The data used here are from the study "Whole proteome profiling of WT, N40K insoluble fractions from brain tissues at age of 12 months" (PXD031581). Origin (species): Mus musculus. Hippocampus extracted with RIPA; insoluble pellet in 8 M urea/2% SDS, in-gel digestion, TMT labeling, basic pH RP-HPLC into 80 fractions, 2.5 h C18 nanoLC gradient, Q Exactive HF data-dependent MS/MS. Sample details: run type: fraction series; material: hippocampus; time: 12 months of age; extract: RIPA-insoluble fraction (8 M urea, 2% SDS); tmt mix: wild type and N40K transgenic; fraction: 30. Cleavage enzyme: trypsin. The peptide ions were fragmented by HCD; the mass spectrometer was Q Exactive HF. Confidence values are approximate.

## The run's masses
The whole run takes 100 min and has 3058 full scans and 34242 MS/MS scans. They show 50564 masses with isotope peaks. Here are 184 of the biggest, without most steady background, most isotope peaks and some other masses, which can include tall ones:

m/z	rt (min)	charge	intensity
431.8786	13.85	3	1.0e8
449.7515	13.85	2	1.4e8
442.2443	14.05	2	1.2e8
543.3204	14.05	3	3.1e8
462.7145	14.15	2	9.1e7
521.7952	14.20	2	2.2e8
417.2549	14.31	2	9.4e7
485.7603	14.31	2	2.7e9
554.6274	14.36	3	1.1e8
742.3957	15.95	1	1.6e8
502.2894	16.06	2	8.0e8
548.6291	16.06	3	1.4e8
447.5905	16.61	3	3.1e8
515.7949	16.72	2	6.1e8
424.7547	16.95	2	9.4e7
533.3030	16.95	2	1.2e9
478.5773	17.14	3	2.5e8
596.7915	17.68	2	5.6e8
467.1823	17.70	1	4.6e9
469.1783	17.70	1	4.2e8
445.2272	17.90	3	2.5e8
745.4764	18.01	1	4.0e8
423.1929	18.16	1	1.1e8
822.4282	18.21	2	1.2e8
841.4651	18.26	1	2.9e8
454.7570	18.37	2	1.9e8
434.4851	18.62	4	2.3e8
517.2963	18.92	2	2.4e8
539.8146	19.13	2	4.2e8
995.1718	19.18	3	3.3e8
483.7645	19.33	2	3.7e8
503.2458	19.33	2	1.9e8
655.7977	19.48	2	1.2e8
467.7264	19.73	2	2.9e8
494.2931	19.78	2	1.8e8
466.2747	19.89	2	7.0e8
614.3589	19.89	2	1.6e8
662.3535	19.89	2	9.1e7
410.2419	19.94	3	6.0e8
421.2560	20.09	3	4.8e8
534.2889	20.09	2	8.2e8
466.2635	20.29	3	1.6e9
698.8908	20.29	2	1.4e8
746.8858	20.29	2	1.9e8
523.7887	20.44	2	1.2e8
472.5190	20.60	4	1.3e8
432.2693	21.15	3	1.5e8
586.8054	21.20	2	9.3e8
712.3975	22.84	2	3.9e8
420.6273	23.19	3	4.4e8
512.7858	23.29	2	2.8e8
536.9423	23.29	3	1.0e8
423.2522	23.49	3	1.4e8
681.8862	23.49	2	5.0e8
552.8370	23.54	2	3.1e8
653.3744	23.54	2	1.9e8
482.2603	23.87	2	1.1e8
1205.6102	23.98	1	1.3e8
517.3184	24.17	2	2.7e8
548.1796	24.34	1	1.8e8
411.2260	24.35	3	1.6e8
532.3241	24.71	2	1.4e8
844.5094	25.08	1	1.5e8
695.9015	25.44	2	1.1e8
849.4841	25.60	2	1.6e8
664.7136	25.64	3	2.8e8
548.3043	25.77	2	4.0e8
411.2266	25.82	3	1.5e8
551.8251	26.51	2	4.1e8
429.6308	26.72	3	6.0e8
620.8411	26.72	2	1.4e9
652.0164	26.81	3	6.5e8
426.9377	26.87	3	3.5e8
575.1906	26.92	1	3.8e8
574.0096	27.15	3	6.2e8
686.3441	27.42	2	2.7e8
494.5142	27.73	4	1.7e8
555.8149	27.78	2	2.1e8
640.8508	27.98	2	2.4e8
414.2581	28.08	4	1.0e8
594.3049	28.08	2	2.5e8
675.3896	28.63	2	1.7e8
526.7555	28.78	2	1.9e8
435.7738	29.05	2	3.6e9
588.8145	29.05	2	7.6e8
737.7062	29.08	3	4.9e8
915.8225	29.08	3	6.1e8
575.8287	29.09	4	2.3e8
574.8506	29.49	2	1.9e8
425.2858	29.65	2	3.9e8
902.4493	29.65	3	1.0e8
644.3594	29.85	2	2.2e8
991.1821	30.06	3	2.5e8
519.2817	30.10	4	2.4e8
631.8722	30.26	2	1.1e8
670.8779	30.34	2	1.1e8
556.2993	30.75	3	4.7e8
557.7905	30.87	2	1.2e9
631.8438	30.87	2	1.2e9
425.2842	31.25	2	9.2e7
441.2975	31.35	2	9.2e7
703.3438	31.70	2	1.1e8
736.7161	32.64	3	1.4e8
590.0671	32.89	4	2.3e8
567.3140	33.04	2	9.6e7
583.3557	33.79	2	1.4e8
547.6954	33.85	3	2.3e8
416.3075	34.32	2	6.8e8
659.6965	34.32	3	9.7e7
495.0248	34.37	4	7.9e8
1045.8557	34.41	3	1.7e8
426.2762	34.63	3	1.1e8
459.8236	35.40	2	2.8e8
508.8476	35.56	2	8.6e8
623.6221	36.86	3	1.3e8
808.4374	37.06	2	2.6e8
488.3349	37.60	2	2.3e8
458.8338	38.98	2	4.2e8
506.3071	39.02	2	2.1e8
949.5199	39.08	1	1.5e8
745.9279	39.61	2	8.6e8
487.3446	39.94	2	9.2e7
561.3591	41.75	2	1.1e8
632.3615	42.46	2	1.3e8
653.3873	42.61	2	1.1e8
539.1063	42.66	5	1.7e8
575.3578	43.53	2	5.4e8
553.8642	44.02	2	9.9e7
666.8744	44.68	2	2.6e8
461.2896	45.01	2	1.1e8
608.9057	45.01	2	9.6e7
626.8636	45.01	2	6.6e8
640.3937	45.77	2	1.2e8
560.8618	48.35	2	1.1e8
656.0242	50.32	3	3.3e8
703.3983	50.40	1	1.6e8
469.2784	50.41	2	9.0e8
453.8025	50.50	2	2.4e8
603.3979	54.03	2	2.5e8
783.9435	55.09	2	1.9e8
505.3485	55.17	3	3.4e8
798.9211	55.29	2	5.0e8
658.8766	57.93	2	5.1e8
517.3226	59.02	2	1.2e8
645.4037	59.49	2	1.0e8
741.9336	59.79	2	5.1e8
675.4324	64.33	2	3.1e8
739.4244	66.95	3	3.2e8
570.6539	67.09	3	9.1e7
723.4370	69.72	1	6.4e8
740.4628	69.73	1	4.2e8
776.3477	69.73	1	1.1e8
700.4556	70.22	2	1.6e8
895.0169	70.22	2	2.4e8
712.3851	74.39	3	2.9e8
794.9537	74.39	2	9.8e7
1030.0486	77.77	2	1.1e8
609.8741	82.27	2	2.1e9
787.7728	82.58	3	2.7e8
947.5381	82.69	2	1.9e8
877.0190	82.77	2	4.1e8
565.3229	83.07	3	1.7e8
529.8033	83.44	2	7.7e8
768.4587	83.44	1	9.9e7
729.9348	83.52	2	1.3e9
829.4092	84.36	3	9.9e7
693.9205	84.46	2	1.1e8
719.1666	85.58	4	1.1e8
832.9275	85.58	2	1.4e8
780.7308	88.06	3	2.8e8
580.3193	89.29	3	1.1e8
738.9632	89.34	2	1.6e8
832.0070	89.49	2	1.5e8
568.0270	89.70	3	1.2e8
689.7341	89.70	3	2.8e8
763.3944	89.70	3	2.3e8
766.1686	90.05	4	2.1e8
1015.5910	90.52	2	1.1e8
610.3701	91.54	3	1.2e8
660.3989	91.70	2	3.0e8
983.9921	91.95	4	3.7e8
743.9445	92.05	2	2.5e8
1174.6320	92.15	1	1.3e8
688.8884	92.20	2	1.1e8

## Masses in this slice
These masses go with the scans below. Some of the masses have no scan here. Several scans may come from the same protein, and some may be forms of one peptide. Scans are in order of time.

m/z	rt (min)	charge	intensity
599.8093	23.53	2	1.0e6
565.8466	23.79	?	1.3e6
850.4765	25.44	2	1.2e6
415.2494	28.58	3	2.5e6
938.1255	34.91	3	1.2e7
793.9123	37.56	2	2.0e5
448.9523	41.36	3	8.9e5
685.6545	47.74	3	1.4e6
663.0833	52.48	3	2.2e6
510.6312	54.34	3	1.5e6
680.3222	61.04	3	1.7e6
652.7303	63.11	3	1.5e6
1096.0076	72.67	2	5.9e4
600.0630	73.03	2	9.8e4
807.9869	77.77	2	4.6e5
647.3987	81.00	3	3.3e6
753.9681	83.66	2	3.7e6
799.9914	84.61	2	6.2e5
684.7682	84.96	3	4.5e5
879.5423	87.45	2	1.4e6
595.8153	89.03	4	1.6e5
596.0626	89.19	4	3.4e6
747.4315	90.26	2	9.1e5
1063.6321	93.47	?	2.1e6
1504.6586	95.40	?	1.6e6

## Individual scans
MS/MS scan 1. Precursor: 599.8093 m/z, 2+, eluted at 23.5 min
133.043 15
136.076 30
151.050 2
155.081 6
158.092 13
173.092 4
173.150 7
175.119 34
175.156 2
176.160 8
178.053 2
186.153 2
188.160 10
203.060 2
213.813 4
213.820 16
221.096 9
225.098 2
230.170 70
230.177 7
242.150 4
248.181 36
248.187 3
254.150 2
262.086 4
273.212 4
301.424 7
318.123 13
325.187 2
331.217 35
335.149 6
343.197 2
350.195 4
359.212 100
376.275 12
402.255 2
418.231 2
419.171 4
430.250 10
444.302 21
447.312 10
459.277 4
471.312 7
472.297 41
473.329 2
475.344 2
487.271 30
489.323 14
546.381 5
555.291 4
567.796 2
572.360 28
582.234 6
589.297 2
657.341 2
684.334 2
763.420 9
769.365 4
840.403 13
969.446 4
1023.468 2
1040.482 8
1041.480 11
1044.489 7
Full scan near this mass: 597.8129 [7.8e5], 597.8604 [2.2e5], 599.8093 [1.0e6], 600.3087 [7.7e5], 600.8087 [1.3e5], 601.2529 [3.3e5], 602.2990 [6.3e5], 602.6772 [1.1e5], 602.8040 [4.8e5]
Labelled peaks:
  359.21 b1
  230.17 tag ion
  331.22 a1
  175.12 y1
  136.08 Imm-Y
  487.27 b3
  133.04 Imm-C(cam)
  840.40 y7
  318.12 y2-NH3
  158.09 y1-NH3
  430.25 b2
  763.42 b5
  335.15 y2
  582.23 y4-NH3
  769.37 y6
  262.09 int TC[Carbamidomethyl]
  419.17 y3-NH3
  242.15 int AGI
  459.28 a3
  402.26 a2
Putative IDs:
1) [TMT6plex]-EAGIYTC[Carbamidomethyl]R (prob. 98%)
From: Immunoglobulin superfamily containing leucine-rich repeat protein 2 (Islr2, Q5RKR3)

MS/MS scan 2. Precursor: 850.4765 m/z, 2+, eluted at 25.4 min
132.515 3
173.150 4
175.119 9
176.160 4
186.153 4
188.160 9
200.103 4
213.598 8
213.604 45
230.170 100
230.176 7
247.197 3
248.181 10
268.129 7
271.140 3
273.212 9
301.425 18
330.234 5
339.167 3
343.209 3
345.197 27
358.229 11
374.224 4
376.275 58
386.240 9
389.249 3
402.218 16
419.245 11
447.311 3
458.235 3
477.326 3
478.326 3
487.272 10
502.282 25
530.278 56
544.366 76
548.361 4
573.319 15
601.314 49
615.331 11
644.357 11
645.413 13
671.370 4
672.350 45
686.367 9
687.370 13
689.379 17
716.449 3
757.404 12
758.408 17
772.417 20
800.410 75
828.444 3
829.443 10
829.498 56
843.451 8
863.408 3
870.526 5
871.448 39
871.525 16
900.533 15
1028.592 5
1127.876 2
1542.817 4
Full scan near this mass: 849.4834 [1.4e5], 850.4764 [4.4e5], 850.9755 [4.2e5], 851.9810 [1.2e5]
Labelled peaks:
  230.17 tag ion
  544.37 y3
  800.41 b6
  376.28 y1
  530.28 b3
  829.50 y6
  601.31 b4
  672.35 b5
  871.45 b7
  345.20 b1
  502.28 a3
  772.42 a6
  402.22 b2
  900.53 y7
  573.32 a4
  645.41 y4
  644.36 a5
  843.45 a7
  1028.59 y8
  374.22 a2
  200.10 int QA
  447.31 y2
  271.14 int QAA
Putative IDs:
1) [TMT6plex]-N[Deamidated]GQAAQAPSTPAK[TMT6plex] (prob. 99%)
From: Serine/threonine-protein kinase BRSK2 (Brsk2, Q69Z98)

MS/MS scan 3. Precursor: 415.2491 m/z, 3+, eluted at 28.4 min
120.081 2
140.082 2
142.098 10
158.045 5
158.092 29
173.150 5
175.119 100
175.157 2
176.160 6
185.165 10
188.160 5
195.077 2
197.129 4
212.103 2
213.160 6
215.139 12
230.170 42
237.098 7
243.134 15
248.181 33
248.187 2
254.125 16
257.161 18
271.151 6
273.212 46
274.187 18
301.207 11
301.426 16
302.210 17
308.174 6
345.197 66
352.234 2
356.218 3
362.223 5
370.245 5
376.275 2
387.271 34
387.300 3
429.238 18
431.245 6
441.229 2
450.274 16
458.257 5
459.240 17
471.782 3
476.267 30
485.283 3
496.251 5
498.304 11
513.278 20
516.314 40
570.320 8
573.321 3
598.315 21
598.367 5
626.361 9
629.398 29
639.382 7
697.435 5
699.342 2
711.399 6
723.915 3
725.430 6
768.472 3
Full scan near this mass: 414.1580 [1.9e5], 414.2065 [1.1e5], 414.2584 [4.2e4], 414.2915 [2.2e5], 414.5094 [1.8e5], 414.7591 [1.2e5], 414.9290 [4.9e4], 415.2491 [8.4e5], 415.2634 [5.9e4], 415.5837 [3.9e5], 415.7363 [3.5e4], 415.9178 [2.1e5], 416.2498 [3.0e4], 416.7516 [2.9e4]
Labelled peaks:
  175.12 y1
  345.20 b1
  230.17 tag ion
  516.31 y4
  387.27 y3
  629.40 y5
  158.09 y1-NH3
  598.32 b3-NH3
  513.28 int NRIE
  274.19 y2
  429.24 b5++
  257.16 y2-NH3
  459.24 b2
  450.27 y7++
  243.13 int IE
  215.14 int IE-CO
  498.30 y4-H2O
  185.17 int LV-CO
  308.17 b3++
  711.40 b4-NH3
  213.16 int LV
  431.25 a2
  271.15 int NR
  370.25 y3-NH3
  356.22 int IEL
  768.47 y6-NH3
  441.23 b2-H2O
Putative IDs:
1) [TMT6plex]-DNRIELVR (prob. 99%)
From: Cell adhesion molecule 2 (Cadm2, Q8BLQ9)

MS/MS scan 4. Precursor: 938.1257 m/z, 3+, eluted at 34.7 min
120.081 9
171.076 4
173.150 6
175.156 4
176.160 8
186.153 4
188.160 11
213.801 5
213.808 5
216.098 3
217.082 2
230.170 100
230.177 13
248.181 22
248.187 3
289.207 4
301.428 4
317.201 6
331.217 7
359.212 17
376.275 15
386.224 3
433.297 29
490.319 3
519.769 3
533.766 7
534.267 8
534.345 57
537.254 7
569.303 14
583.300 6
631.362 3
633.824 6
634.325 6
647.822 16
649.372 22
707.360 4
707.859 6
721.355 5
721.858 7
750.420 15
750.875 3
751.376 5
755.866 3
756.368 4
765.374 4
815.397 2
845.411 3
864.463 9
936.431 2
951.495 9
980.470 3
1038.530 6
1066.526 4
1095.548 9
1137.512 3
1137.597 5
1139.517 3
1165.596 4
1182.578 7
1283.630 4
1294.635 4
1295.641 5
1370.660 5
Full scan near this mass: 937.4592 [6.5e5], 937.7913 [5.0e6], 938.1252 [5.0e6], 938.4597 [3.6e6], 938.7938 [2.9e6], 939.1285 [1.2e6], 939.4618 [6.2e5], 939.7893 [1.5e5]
Labelled peaks:
  230.17 tag ion
  433.30 y2
  359.21 b1
  647.82 y10++
  376.28 y1
  331.22 a1
  583.30 y9++
  1295.64 y10 isotope
  751.38 b11-H2O++ isotope
  1165.60 y9
  1294.64 y10
  756.37 y12++ isotope
  750.88 b11-H2O++
  755.87 y12++
  815.40 b12-H2O++
Putative IDs:
1) [TMT6plex]-ERETGRENTDTEPSMSCINGK[TMT6plex] (prob. 70%)
2) something unlisted (prob. 30%)
From: BTB/POZ domain-containing protein 8 (Btbd8, D3YUB6), if the peptide is right

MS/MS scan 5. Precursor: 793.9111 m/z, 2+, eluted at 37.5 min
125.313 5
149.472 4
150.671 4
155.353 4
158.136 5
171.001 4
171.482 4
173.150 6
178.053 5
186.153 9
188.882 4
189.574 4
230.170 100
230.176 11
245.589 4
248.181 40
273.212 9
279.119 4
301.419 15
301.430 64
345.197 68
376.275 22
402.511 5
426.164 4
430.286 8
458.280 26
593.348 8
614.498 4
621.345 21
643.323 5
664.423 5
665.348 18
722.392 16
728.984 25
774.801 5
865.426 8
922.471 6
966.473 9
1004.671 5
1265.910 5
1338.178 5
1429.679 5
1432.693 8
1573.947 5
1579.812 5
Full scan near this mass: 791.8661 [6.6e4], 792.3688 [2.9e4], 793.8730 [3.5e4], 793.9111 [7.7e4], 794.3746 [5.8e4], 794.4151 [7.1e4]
Labelled peaks:
  230.17 tag ion
  345.20 b1
  458.28 b2
  376.28 y1
  621.35 b3
  665.35 y3
  722.39 b4
  966.47 y6
  865.43 y5
  593.35 a3
  430.29 a2
  922.47 b6
Putative IDs:
1) [TMT6plex]-DLYTAEC[Carbamidomethyl]EK[TMT6plex] (prob. 99%)
From: Microtubule-associated tumor suppressor 1 homolog (Mtus1, Q5HZI1)

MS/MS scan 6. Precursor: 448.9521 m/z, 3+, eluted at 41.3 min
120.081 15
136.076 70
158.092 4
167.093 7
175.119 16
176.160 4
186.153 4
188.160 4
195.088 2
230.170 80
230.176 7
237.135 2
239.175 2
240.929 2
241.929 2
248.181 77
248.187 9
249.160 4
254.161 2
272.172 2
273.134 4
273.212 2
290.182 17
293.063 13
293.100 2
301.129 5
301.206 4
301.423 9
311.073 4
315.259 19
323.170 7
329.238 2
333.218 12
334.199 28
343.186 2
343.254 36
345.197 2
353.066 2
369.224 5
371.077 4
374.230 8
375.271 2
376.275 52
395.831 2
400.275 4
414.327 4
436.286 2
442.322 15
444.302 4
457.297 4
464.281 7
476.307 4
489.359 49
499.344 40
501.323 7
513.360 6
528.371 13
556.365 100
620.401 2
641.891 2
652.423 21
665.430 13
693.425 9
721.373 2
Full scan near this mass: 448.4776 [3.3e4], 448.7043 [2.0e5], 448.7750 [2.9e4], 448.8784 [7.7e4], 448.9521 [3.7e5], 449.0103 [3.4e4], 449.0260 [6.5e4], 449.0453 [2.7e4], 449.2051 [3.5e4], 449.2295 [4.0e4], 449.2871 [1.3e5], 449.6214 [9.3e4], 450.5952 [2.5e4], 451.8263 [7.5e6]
Labelled peaks:
  556.37 b4
  230.17 tag ion
  136.08 Imm-Y
  376.28 y1
  489.36 y2
  499.34 b3
  343.25 b1
  652.42 y3
  315.26 a1
  442.32 b2
  665.43 a5
  528.37 a4
  693.43 b5
  167.09 int GH-CO
  301.13 int HY
  273.13 int HY-CO
  414.33 a2
  195.09 int GH
Putative IDs:
1) [TMT6plex]-IVGGHYLK[TMT6plex] (prob. 99%)
From: Ras GTPase-activating protein 2 (Rasa2, P58069)

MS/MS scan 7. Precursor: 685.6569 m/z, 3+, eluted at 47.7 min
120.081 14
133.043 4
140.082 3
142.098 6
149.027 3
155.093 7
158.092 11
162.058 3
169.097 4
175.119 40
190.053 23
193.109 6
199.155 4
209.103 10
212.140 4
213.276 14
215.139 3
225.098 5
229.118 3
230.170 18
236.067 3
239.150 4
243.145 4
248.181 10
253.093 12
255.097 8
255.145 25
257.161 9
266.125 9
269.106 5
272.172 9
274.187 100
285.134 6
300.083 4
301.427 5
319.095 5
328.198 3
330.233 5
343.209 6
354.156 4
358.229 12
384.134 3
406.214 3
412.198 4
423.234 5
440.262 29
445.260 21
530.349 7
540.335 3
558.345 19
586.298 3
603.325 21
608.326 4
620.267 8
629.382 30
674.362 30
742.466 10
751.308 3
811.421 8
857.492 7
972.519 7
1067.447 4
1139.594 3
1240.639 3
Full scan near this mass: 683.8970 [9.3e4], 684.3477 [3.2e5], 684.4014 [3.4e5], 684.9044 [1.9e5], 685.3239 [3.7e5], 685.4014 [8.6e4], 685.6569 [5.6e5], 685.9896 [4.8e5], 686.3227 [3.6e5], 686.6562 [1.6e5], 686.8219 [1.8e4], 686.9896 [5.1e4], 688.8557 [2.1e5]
Labelled peaks:
  175.12 y1
  674.36 y6
  440.26 y4
  255.15 y2-NH3
  190.05 b1
  603.33 y5
  158.09 y1-NH3
  272.17 y2
  255.10 b2-CH4SO
  811.42 y7
  620.27 b5-CH4SO
  343.21 y3
  423.23 y4-NH3
  319.10 b2
  1067.45 b10-CH4SO
  384.13 int DHM
  406.21 y7++
  586.30 y5-NH3
  1139.59 y11
  1240.64 y12
  751.31 b6-CH4SO
  162.06 a1
Putative IDs:
1) [Acetyl]-M[Oxidation]ELDHMTTGGLHAYPAPR (prob. 90%)
From: Activity-regulated cytoskeleton-associated protein (Arc, Q9WV31)

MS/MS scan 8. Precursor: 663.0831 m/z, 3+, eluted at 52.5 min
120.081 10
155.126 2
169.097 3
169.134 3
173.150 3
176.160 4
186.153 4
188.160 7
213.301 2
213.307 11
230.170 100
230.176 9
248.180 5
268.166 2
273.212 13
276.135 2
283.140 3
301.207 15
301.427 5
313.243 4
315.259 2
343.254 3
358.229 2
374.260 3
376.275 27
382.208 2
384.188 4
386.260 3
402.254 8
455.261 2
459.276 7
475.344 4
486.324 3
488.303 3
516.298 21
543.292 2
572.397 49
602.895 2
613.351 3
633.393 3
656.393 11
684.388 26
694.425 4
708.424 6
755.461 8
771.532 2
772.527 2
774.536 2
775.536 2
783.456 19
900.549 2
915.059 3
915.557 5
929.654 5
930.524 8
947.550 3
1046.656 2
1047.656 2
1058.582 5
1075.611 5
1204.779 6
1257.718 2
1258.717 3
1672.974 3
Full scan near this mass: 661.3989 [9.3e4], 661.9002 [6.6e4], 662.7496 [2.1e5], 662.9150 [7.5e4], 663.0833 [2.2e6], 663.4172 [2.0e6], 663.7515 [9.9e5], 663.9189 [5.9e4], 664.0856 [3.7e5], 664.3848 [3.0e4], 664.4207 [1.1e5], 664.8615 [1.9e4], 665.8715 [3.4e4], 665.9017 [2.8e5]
Labelled peaks:
  230.17 tag ion
  572.40 y3
  376.28 y1
  684.39 b6
  516.30 b4
  783.46 b7
  301.21 b1
  273.21 a1
  656.39 a6
  120.08 Imm-F
  402.25 b2
  755.46 a7
  930.52 b8
  459.28 b3
  708.42 b10++
  1204.78 y6
  1058.58 b9
  929.65 y4
  475.34 y2
  633.39 int FQK[TMT6plex]
  374.26 a2
  283.14 int GGPA
  613.35 b5
  488.30 a4
  486.32 int QK[TMT6plex]
  169.10 int PA
  602.90 y6++
  900.55 int PAVFQK[TMT6plex]
  276.14 int FQ
  268.17 int PAV
  543.29 int PAVFQ
Putative IDs:
1) [TMT6plex]-ATGGPAVFQK[TMT6plex]PVK[TMT6plex] (prob. 99%)
From: Serine/threonine-protein kinase BRSK2 (Brsk2, Q69Z98)

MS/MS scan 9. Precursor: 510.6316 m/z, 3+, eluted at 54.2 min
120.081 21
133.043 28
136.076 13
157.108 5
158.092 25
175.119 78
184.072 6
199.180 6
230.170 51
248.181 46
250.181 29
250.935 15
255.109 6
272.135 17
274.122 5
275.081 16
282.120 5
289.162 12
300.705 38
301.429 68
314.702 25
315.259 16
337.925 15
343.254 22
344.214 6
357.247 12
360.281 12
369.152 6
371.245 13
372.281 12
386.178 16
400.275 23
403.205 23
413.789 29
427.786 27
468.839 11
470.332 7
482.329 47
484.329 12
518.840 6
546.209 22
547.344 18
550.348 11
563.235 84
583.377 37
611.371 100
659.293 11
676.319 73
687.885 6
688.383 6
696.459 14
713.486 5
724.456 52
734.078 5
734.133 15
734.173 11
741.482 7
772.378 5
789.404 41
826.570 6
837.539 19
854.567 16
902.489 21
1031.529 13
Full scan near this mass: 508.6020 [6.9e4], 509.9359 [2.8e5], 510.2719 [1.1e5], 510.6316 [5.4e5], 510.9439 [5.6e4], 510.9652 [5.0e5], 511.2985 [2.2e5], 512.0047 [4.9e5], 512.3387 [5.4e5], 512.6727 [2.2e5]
Labelled peaks:
  611.37 b3-NH3
  563.24 y4
  175.12 y1
  676.32 y5
  724.46 b4-NH3
  230.17 tag ion
  482.33 b2-NH3
  789.40 y6
  250.18 b2++
  133.04 Imm-C(cam)
  427.79 b5++
  314.70 b3++
  158.09 y1-NH3
  403.21 y3
  546.21 y4-NH3
  343.25 b1
  902.49 y7
  837.54 b5-NH3
  272.14 y2-NH3
  315.26 a1
  854.57 b5
  275.08 int C[Carbamidomethyl]N
  386.18 y3-NH3
  1031.53 y8
  371.25 b4++
  484.33 b6++
  289.16 y2
  659.29 y5-NH3
  741.48 b4
  826.57 a5
  772.38 y6-NH3
  282.12 y4++
  157.11 y1-H2O
  713.49 a4
  274.12 int LC[Carbamidomethyl]
Putative IDs:
1) [TMT6plex]-LRELLLC[Carbamidomethyl]NNR (prob. 99%)
From: Geranylgeranyl transferase type-2 subunit alpha (Rabggta, Q9JHK4)

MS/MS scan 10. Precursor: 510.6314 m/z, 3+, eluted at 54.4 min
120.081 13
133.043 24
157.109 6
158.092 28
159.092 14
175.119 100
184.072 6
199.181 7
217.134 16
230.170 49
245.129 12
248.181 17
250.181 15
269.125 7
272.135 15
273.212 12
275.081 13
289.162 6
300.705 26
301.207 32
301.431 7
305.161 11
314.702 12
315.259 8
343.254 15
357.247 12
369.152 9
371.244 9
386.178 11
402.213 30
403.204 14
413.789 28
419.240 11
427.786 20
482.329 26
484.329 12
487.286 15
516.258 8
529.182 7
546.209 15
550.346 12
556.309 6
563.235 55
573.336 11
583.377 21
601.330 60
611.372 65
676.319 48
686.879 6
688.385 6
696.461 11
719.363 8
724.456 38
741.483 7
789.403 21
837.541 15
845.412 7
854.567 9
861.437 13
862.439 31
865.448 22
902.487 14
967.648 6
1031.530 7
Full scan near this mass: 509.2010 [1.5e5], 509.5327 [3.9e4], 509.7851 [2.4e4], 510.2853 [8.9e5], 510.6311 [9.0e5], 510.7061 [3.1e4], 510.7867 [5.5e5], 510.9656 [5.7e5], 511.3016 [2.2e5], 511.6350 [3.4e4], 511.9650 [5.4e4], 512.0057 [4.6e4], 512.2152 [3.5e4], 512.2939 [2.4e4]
The same precursor as scan 9 and at about the same time. The peaks in common include that scan's y1, y2, y3, y4, y5, y6, y7 and y8.
Labelled peaks:
  175.12 y1
  611.37 b3-NH3
  563.24 y4
  230.17 tag ion
  676.32 y5
  724.46 b4-NH3
  158.09 y1-NH3
  482.33 b2-NH3
  133.04 Imm-C(cam)
  789.40 y6
  427.79 b5++
  250.18 b2++
  343.25 b1
  546.21 y4-NH3
  837.54 b5-NH3
  272.14 y2-NH3
  902.49 y7
  403.20 y3
  275.08 int C[Carbamidomethyl]N
  484.33 b6++
  314.70 b3++
  386.18 y3-NH3
  854.57 b5
  371.24 b4++
  315.26 a1
  741.48 b4
  1031.53 y8
  157.11 y1-H2O
  967.65 b6
  289.16 y2
Putative IDs:
1) [TMT6plex]-LRELLLC[Carbamidomethyl]NNR (prob. 99%)
From: Geranylgeranyl transferase type-2 subunit alpha (Rabggta, Q9JHK4)

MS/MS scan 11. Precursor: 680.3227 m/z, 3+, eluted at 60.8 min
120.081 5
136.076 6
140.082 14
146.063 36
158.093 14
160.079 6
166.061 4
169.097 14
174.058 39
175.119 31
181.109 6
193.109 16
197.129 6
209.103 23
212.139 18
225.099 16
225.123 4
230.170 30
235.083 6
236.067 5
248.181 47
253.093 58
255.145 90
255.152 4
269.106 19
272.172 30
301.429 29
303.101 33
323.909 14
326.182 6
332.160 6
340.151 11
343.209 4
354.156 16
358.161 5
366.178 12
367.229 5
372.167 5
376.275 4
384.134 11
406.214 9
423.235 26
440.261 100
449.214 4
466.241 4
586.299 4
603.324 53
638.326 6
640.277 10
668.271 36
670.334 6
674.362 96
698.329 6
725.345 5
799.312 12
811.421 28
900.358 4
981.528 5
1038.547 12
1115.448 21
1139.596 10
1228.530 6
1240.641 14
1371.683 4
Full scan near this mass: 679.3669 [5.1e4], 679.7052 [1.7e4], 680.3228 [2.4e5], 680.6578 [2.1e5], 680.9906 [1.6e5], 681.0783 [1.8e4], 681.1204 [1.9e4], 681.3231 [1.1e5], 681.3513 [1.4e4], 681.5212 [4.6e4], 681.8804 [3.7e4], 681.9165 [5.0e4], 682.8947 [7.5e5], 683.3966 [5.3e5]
Relative to scan 7, the neutral mass is about 16.00 Da lighter. The peaks in common include that scan's y3, y4, y5, y6, y7, y7++, y11 and y12. Shifted by that mass: scan 7's b2 to 303.10.
Labelled peaks:
  440.26 y4
  674.36 y6
  255.15 y2-NH3
  253.09 int DH
  603.32 y5
  174.06 b1
  146.06 a1
  668.27 b5
  303.10 b2
  175.12 y1
  272.17 y2
  811.42 y7
  423.24 y4-NH3
  209.10 int HA
  1115.45 b10
  269.11 int HM
  225.10 int DH-CO
  158.09 y1-NH3
  1240.64 y12
  169.10 int PA
  366.18 int LDH
  1038.55 y10
  799.31 b6
  340.15 int ELD-H2O
  384.13 int DHM
  640.28 a5
  1139.60 y11
  406.21 y7++
  1228.53 b11
  136.08 Imm-Y
  181.11 int HA-CO
  326.18 y3-NH3
  332.16 int AYP
  358.16 int ELD
  372.17 int HAY
  981.53 y9
  586.30 y5-NH3
  1371.68 y13
  900.36 b7
  343.21 y3
Putative IDs:
1) [Acetyl]-MELDHMTTGGLHAYPAPR (prob. 99%)
From: Activity-regulated cytoskeleton-associated protein (Arc, Q9WV31)

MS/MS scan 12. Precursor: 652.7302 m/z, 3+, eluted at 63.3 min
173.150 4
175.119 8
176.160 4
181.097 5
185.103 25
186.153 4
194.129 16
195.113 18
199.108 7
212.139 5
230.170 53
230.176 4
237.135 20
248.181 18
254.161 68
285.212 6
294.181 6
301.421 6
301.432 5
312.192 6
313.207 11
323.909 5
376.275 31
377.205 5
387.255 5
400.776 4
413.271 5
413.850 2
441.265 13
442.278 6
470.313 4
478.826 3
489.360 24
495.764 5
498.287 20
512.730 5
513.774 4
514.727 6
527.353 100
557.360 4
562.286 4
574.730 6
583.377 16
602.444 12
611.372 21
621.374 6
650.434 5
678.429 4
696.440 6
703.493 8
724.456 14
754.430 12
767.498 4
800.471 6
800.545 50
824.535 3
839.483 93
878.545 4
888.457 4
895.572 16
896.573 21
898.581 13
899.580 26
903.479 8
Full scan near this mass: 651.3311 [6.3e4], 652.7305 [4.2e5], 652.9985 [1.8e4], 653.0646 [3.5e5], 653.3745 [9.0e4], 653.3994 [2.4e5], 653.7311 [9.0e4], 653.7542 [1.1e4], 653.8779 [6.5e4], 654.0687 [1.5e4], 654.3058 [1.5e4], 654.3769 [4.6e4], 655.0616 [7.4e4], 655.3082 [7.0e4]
Labelled peaks:
  527.35 y7++
  839.48 b6-CH4SO
  230.17 tag ion
  800.55 y5
  376.28 y1
  489.36 y2
  611.37 b4-CH4SO
  498.29 b3-CH4SO
  724.46 b5-CH4SO
  441.27 b2-CH4SO
  602.44 y3
  903.48 b6
  703.49 y4
  294.18 int PTI-H2O
  312.19 int PTI
  377.21 b1
  400.78 y5++
  678.43 int PRPTII
  562.29 b3
  470.31 y6-NH3++
  478.83 y6++
Putative IDs:
1) [TMT6plex]-M[Oxidation]QGILDPRPTIIK[TMT6plex] (prob. 99%)
From: Gephyrin (Gphn, Q8BUV3)

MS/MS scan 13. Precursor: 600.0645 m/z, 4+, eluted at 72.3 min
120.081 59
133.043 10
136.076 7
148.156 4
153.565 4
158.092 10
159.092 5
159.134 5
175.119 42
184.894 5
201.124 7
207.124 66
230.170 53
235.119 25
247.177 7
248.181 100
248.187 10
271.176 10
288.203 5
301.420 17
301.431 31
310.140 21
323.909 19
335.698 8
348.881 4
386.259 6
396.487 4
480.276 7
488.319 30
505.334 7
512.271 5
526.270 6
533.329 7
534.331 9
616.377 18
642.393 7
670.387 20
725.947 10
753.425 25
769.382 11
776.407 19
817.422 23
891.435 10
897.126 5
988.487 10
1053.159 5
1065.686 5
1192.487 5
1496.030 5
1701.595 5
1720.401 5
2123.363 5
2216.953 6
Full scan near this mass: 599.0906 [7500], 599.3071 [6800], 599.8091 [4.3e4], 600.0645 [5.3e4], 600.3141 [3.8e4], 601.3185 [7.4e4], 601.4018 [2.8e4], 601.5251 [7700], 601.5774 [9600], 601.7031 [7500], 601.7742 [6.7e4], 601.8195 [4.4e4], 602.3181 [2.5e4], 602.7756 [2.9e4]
Labelled peaks:
  120.08 Imm-F
  230.17 tag ion
  175.12 y1
  488.32 y4
  753.43 b5-CH4SO
  817.42 b5
  310.14 int PPD
  670.39 b4
  776.41 y6
  616.38 y5
  988.49 y8
  891.44 y7
  271.18 y2-NH3
  133.04 Imm-C(cam)
  158.09 y1-NH3
  534.33 b3 isotope
  335.70 b4++
  642.39 a4
  533.33 b3
  505.33 a3
  386.26 b2
  526.27 b7++
  288.20 y2
Putative IDs:
1) [TMT6plex]-GVFHM[Oxidation]PHFIPPDC[Carbamidomethyl]QSLLR selected as M+1 (prob. 98%)
From: Serine/threonine-protein kinase BRSK2 (Brsk2, Q69Z98) (or a close relative)

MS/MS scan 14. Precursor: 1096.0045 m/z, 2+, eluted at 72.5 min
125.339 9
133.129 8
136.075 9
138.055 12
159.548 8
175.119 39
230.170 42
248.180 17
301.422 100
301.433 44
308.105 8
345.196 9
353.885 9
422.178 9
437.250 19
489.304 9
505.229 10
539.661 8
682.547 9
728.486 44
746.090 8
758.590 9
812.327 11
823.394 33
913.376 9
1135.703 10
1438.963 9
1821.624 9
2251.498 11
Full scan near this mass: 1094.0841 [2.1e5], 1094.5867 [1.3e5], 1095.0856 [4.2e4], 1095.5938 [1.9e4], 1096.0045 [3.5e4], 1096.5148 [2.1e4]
Labelled peaks:
  230.17 tag ion
  175.12 y1
  823.39 y6
  437.25 y3
  812.33 b4
  505.23 b2
  913.38 b5
  345.20 b1
  136.08 Imm-Y
Putative IDs:
1) [TMT6plex]-DC[Carbamidomethyl]FC[Carbamidomethyl]TINLDQEEVYR (prob. 99%)
From: Ras GTPase-activating protein 2 (Rasa2, P58069)

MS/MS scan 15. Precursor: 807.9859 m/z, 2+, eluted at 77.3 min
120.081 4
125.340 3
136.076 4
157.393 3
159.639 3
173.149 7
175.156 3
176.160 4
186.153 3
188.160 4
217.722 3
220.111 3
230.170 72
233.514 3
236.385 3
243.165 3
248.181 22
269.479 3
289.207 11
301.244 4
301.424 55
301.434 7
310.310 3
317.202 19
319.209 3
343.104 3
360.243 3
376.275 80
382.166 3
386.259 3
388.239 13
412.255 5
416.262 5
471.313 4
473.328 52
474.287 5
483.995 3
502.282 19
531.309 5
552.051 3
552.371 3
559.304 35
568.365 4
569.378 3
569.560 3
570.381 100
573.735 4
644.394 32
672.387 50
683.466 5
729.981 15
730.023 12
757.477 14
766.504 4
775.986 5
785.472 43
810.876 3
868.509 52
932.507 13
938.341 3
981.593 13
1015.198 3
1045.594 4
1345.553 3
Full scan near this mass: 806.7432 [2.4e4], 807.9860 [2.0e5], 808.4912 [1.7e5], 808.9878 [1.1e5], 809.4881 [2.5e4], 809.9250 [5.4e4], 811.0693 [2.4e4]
Labelled peaks:
  570.38 y3
  376.28 y1
  230.17 tag ion
  473.33 y2
  868.51 b7-CH4SO
  672.39 b5
  785.47 b6
  559.30 b4
  644.39 a5
  317.20 b1
  502.28 b3
  757.48 a6
  388.24 b2
  932.51 b7
  981.59 b8-CH4SO
  289.21 a1
  474.29 a3
  775.99 precursor-CH4SO++
  683.47 y4
  531.31 a4
  766.50 y5-CH4SO
  1045.59 b8
  360.24 a2
  552.37 y3-H2O
Putative IDs:
1) [TMT6plex]-SANGLLM[Oxidation]LPPK[TMT6plex] (prob. 99%)
From: Gephyrin (Gphn, Q8BUV3)

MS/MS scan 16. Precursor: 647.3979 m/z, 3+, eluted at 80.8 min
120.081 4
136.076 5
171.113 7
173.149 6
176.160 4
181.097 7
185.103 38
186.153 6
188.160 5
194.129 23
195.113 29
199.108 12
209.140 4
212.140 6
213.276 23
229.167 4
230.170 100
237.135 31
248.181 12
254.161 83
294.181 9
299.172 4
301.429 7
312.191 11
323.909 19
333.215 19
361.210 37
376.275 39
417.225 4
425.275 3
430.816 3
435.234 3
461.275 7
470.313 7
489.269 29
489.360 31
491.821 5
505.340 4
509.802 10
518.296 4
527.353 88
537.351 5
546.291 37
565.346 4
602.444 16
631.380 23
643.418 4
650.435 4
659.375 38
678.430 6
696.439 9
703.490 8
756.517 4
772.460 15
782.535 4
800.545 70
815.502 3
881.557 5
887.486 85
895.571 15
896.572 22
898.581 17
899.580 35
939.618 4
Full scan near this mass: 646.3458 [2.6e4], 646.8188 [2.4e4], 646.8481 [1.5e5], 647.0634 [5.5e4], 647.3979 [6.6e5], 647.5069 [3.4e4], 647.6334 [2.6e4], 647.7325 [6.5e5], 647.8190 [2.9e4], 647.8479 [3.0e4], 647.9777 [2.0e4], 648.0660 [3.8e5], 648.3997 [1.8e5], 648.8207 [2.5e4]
Relative to scan 12, this peptide measures about 16.00 Da lighter. The peaks in common include scan 12's y1, y2, y3, y4, y5 and y7++. Shifted by that mass: scan 12's b1 to 361.21, b3 to 546.29, b6 to 887.49.
Labelled peaks:
  230.17 tag ion
  527.35 y7++
  887.49 b6
  254.16 int PR
  800.55 y5
  376.28 y1
  659.38 b4
  361.21 b1
  546.29 b3
  489.36 y2
  489.27 b2
  631.38 a4
  333.22 a1
  602.44 y3
  772.46 b5
  199.11 int PT
  312.19 int PTI
  294.18 int PTI-H2O
  703.49 y4
  171.11 int GI
  470.31 y6-NH3++
  181.10 int PT-H2O
  461.28 a2
  678.43 int PRPTII
  939.62 y6-NH3
  565.35 int PRPTI
  782.54 y5-H2O
  299.17 int QGI
  518.30 a3
  425.28 int PTII
Putative IDs:
1) [TMT6plex]-MQGILDPRPTIIK[TMT6plex] (prob. 99%)
From: Gephyrin (Gphn, Q8BUV3)

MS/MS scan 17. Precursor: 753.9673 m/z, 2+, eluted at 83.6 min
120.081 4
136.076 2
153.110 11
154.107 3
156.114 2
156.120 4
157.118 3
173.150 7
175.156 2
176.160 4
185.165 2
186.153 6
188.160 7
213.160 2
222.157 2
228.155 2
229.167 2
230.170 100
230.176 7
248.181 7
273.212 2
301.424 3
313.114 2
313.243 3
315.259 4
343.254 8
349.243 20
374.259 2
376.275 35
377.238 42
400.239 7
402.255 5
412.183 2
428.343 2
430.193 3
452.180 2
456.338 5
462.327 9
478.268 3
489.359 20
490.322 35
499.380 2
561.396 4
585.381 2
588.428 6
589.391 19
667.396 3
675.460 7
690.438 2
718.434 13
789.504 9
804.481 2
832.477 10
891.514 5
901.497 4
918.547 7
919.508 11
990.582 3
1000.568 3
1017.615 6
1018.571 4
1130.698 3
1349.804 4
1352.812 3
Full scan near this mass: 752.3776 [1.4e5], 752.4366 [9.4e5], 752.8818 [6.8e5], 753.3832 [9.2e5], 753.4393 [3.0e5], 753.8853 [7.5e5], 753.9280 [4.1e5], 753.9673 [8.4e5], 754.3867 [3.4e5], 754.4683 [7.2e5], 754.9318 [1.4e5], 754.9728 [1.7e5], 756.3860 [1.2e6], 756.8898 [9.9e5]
Labelled peaks:
  230.17 tag ion
  377.24 b1
  376.28 y1
  490.32 b2
  489.36 y2
  349.24 a1
  589.39 b3
  718.43 b4
  919.51 b6
  832.48 b5
  462.33 a2
  789.50 y5
  918.55 y6
  675.46 y4
  588.43 y3
  1017.62 y7
  891.51 a6
  1018.57 b7
  561.40 a3
  901.50 b6-H2O
  120.08 Imm-F
  1130.70 y8
  1000.57 b7-H2O
  990.58 a7
  430.19 int VENS
  690.44 a4
  804.48 a5
  185.17 int LV-CO
  213.16 int LV
Putative IDs:
1) [TMT6plex]-FLVENSVLK[TMT6plex] (prob. 99%)
From: Geranylgeranyl transferase type-2 subunit alpha (Rabggta, Q9JHK4)

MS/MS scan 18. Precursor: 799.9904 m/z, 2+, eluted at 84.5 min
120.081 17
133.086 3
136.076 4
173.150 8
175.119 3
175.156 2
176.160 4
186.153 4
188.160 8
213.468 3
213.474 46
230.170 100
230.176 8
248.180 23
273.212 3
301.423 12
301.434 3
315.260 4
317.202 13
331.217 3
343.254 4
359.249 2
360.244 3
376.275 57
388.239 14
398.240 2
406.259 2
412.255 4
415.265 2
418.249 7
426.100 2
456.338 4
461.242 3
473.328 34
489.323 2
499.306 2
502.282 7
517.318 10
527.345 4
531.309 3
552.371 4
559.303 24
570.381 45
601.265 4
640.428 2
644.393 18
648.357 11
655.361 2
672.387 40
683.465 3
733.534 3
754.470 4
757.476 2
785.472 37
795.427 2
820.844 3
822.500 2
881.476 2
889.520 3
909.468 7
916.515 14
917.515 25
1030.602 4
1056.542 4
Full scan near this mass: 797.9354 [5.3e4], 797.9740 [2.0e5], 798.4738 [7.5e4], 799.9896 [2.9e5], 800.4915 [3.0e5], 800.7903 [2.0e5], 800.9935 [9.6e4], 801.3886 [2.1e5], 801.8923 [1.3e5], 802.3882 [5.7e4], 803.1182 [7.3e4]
Against scan 15, this peptide measures about 15.99 Da lighter. Shared peaks include that scan's b3, b4, b5, b6, y1, y2, y3 and y4. Shifted by that mass: that scan's b7 to 916.52.
Labelled peaks:
  230.17 tag ion
  376.28 y1
  570.38 y3
  672.39 b5
  785.47 b6
  473.33 y2
  559.30 b4
  644.39 a5
  916.52 b7
  388.24 b2
  317.20 b1
  502.28 b3
  552.37 y3-H2O
  683.47 y4
  360.24 a2
  531.31 a4
  757.48 a6
  655.36 b5-NH3
  359.25 y1-NH3
  398.24 int NGLL
Putative IDs:
1) [TMT6plex]-SANGLLMLPPK[TMT6plex] (prob. 99%)
From: Gephyrin (Gphn, Q8BUV3)

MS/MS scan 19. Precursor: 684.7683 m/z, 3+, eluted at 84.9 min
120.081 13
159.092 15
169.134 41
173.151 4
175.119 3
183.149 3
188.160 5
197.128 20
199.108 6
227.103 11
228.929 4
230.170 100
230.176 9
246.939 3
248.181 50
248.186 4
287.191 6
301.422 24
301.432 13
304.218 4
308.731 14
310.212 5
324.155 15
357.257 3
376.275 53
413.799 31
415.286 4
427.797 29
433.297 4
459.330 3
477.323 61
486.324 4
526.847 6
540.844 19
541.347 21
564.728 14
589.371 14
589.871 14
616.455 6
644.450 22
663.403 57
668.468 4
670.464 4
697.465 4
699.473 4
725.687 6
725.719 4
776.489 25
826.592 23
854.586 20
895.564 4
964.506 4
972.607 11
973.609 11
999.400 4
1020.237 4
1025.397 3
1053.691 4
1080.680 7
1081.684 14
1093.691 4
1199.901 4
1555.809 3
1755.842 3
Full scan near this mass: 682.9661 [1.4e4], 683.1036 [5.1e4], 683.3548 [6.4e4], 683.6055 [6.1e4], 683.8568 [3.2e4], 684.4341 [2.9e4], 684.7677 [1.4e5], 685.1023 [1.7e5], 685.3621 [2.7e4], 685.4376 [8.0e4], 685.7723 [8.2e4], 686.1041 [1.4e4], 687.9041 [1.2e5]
Labelled peaks:
  230.17 tag ion
  477.32 y2
  663.40 y3
  376.28 y1
  427.80 b4++
  776.49 y4
  826.59 a4
  644.45 b2
  541.35 b6++ isotope
  854.59 b4
  540.84 b6++
  159.09 Imm-W
  324.16 int PEP
  589.87 b7++ isotope
  589.37 b7++
  973.61 y6 isotope
  972.61 y6
  1080.68 b6
  287.19 b1
  616.46 a2
  310.21 int PVL
Putative IDs:
1) [TMT6plex]-GK[TMT6plex]PLPEPVLWTK[TMT6plex] (prob. 99%)
From: Cell adhesion molecule 2 (Cadm2, Q8BLQ9)

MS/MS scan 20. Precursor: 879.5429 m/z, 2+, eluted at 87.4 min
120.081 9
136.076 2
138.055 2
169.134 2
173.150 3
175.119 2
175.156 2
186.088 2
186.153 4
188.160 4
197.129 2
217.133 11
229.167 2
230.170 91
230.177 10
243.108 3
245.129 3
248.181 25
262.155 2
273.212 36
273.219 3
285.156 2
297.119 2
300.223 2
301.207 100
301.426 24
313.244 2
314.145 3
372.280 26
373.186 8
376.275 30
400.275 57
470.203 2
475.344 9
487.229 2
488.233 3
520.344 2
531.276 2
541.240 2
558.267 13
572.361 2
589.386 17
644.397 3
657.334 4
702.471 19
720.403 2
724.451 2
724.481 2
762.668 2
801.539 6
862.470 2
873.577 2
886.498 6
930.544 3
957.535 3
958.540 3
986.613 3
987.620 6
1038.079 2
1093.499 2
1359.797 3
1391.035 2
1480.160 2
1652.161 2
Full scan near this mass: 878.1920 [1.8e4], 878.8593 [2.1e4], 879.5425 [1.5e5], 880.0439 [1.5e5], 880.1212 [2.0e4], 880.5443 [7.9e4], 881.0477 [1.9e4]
Labelled peaks:
  301.21 b1
  230.17 tag ion
  400.28 b2
  273.21 a1
  376.28 y1
  372.28 a2
  702.47 y4
  589.39 y3
  558.27 int PFQNA
  217.13 int PF-CO
  475.34 y2
  120.08 Imm-F
  373.19 int PFQ
  801.54 y5
  886.50 b6
  657.33 int PFQNAV
  245.13 int PF
  958.54 b7 isotope
  314.15 int QNA
  644.40 b4
  243.11 int QN
  957.54 b7
  986.61 y7
  487.23 int PFQN
  186.09 int NA
  197.13 int VP
  572.36 y3-NH3
  285.16 int NAV
  169.13 int VP-CO
Putative IDs:
1) [TMT6plex]-AVPFQNAVLNVK[TMT6plex] (prob. 99%)
From: ADP-ribosylation factor-like protein 15 (Arl15, Q8BGR6)

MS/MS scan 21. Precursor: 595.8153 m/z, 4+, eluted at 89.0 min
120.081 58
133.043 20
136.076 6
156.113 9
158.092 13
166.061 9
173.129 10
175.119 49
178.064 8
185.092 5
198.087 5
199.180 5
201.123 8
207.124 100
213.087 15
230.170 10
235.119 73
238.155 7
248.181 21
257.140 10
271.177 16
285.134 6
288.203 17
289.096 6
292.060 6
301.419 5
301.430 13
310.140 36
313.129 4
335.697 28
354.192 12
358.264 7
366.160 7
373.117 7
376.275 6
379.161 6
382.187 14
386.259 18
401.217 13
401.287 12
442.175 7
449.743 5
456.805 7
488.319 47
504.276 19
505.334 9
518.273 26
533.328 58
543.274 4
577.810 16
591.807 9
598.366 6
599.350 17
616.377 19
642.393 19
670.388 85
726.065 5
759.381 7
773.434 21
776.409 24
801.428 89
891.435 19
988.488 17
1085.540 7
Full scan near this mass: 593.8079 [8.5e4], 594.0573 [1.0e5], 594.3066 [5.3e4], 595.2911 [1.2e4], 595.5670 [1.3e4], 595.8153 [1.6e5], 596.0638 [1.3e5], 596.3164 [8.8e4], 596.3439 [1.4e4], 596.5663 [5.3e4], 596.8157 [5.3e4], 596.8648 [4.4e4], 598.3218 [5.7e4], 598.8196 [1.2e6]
Labelled peaks:
  207.12 int PH-CO
  801.43 b5
  670.39 b4
  235.12 int PH
  533.33 b3
  120.08 Imm-F
  175.12 y1
  488.32 y4
  310.14 int PPD
  335.70 b4++
  518.27 b7++
  776.41 y6
  773.43 a5
  133.04 Imm-C(cam)
  616.38 y5
  891.44 y7
  642.39 a4
  386.26 b2
  988.49 y8
  288.20 y2
  599.35 y5-NH3
  271.18 y2-NH3
  213.09 int PD
  382.19 int PHF
  158.09 y1-NH3
  401.22 b5++
  401.29 y3
  257.14 int FH-CO
  173.13 int SL-CO
  230.17 tag ion
  505.33 a3
  591.81 b8++
  201.12 int SL
  366.16 int HMP
  1085.54 y9
  358.26 a2
  373.12 int PDC[Carbamidomethyl]
  759.38 y6-NH3
  598.37 y5-H2O
  285.13 int FH
  289.10 int C[Carbamidomethyl]Q
  185.09 int PD-CO
  449.74 b6++
  543.27 y9++
Putative IDs:
1) [TMT6plex]-GVFHMPHFIPPDC[Carbamidomethyl]QSLLR (prob. 99%)
From: Serine/threonine-protein kinase BRSK2 (Brsk2, Q69Z98) (or a close relative)

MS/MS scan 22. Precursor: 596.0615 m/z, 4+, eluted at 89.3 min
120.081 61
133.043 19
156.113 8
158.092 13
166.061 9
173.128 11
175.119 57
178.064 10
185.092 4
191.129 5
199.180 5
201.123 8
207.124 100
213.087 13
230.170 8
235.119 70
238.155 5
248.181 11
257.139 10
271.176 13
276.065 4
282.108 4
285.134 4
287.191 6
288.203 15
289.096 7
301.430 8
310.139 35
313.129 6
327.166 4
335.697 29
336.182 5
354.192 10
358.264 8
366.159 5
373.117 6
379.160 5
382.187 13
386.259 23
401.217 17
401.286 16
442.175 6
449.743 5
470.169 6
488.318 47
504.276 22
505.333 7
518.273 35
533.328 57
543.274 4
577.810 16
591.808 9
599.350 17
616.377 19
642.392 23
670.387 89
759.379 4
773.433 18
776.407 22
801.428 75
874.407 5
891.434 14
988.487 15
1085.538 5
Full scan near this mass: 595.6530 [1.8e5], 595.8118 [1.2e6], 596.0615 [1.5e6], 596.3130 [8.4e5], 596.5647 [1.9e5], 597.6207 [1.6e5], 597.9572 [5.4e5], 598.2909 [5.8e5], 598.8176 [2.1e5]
Labelled peaks:
  207.12 int PH-CO
  670.39 b4
  801.43 b5
  235.12 int PH
  120.08 Imm-F
  533.33 b3
  175.12 y1
  488.32 y4
  518.27 b7++
  310.14 int PPD
  335.70 b4++
  642.39 a4
  386.26 b2
  776.41 y6
  616.38 y5
  133.04 Imm-C(cam)
  773.43 a5
  401.22 b5++
  599.35 y5-NH3
  401.29 y3
  988.49 y8
  288.20 y2
  891.43 y7
  382.19 int PHF
  271.18 y2-NH3
  158.09 y1-NH3
  213.09 int PD
  173.13 int SL-CO
  257.14 int FH-CO
  591.81 b8++
  230.17 tag ion
  358.26 a2
  201.12 int SL
  505.33 a3
  289.10 int C[Carbamidomethyl]Q
  373.12 int PDC[Carbamidomethyl]
  470.17 int PPDC[Carbamidomethyl]
  287.19 b1
  1085.54 y9
  366.16 int HMP
  449.74 b6++
  874.41 y7-NH3
  543.27 y9++
  185.09 int PD-CO
  276.07 int DC[Carbamidomethyl]
  759.38 y6-NH3
  285.13 int FH
Putative IDs:
1) [TMT6plex]-GVFHMPHFIPPDC[Carbamidomethyl]QSLLR selected as M+1 (prob. 99%)
From: Serine/threonine-protein kinase BRSK2 (Brsk2, Q69Z98) (or a close relative)

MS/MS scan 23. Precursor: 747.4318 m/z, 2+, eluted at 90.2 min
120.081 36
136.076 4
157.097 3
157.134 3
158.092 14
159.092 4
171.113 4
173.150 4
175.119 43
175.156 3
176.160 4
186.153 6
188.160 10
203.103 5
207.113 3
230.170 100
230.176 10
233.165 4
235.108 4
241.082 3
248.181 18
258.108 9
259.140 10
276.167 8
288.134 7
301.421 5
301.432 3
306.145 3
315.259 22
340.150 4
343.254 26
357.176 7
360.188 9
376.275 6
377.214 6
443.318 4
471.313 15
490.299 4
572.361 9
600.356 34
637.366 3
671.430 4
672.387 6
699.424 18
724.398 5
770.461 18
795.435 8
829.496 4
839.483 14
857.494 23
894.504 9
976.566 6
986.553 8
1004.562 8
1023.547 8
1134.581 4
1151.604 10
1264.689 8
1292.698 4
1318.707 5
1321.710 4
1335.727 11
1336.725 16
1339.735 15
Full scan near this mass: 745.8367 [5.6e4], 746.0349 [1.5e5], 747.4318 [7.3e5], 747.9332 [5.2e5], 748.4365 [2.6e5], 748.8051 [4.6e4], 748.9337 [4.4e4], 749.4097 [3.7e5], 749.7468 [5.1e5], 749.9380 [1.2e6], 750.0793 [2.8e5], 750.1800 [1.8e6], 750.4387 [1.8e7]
Labelled peaks:
  230.17 tag ion
  175.12 y1
  120.08 Imm-F
  600.36 b3
  343.25 b1
  857.49 b6
  315.26 a1
  770.46 b5
  699.42 b4
  471.31 b2
  839.48 b6-H2O
  158.09 y1-NH3
  1151.60 y10
  259.14 y2-NH3
  572.36 a3
  894.50 y8
  258.11 int QE
  360.19 y3-NH3
  986.55 b7-H2O
  1023.55 y9
  795.44 y7
  276.17 y2
  1004.56 b7
  288.13 int ASF-H2O
  357.18 int QEV
  976.57 a7
  377.21 y3
  203.10 int TT
  724.40 y6
  235.11 int SF
  671.43 a4
  443.32 a2
  490.30 y4
  829.50 a6
  171.11 int VA
  1134.58 y10-NH3
  306.15 int ASF
  637.37 y5
  207.11 int SF-CO
Putative IDs:
1) [TMT6plex]-LQEVASFITTR (prob. 99%)
From: Thiamine-triphosphatase (Thtpa, Q8JZL3)

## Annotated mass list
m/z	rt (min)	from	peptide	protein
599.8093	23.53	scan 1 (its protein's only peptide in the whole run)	[TMT6plex]-EAGIYTC[Carbamidomethyl]R	Islr2 (rests on one peptide)
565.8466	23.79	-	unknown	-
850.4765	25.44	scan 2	[TMT6plex]-N[Deamidated]GQAAQAPSTPAK[TMT6plex]	Brsk2
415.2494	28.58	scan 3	[TMT6plex]-DNRIELVR	Cadm2
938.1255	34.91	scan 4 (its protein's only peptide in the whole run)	[TMT6plex]-ERETGRENTDTEPSMSCINGK[TMT6plex] (uncertain)	Btbd8, if the peptide is right (rests on one peptide)
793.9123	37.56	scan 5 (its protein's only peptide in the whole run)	[TMT6plex]-DLYTAEC[Carbamidomethyl]EK[TMT6plex]	Mtus1 (rests on one peptide)
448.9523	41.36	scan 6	[TMT6plex]-IVGGHYLK[TMT6plex]	Rasa2
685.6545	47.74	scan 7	[Acetyl]-M[Oxidation]ELDHMTTGGLHAYPAPR	Arc
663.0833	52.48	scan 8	[TMT6plex]-ATGGPAVFQK[TMT6plex]PVK[TMT6plex]	Brsk2
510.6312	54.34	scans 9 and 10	[TMT6plex]-LRELLLC[Carbamidomethyl]NNR	Rabggta
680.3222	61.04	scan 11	[Acetyl]-MELDHMTTGGLHAYPAPR	Arc
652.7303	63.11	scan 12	[TMT6plex]-M[Oxidation]QGILDPRPTIIK[TMT6plex]	Gphn
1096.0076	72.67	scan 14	[TMT6plex]-DC[Carbamidomethyl]FC[Carbamidomethyl]TINLDQEEVYR	Rasa2
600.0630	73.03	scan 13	[TMT6plex]-GVFHM[Oxidation]PHFIPPDC[Carbamidomethyl]QSLLR selected as M+1	Brsk2 (or a close relative)
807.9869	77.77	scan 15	[TMT6plex]-SANGLLM[Oxidation]LPPK[TMT6plex]	Gphn
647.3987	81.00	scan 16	[TMT6plex]-MQGILDPRPTIIK[TMT6plex]	Gphn
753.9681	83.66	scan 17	[TMT6plex]-FLVENSVLK[TMT6plex]	Rabggta
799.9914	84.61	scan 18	[TMT6plex]-SANGLLMLPPK[TMT6plex]	Gphn
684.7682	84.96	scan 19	[TMT6plex]-GK[TMT6plex]PLPEPVLWTK[TMT6plex]	Cadm2
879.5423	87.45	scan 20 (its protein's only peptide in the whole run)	[TMT6plex]-AVPFQNAVLNVK[TMT6plex]	Arl15 (rests on one peptide)
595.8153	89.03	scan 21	[TMT6plex]-GVFHMPHFIPPDC[Carbamidomethyl]QSLLR	Brsk2 (or a close relative)
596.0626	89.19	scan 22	[TMT6plex]-GVFHMPHFIPPDC[Carbamidomethyl]QSLLR selected as M+1	Brsk2 (or a close relative)
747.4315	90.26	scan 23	[TMT6plex]-LQEVASFITTR	Thtpa
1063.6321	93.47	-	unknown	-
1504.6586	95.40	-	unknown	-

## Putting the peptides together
- Scans 2, 8, 13, 21 and 22: 3 peptides of Serine/threonine-protein kinase BRSK2 (Brsk2, Q69Z98). These scans cover residues 232-249, 577-589 and 683-695 of its 735 residues. 1 of the peptides could also come from a close relative.
- Scans 3 and 19: 2 peptides of Cell adhesion molecule 2 (Cadm2, Q8BLQ9). These scans cover residues 74-81 and 252-263 of its 435 residues.
- Scans 6 and 14: 2 peptides of Ras GTPase-activating protein 2 (Rasa2, P58069). These scans cover residues 60-74 and 411-418 of its 847 residues.
- Scans 9, 10 and 17: 2 peptides of Geranylgeranyl transferase type-2 subunit alpha (Rabggta, Q9JHK4). These scans cover residues 429-437 and 510-519 of its 567 residues.
- Scans 12, 15, 16 and 18: 2 peptides of Gephyrin (Gphn, Q8BUV3). These scans cover residues 679-691 and 738-748 of its 769 residues.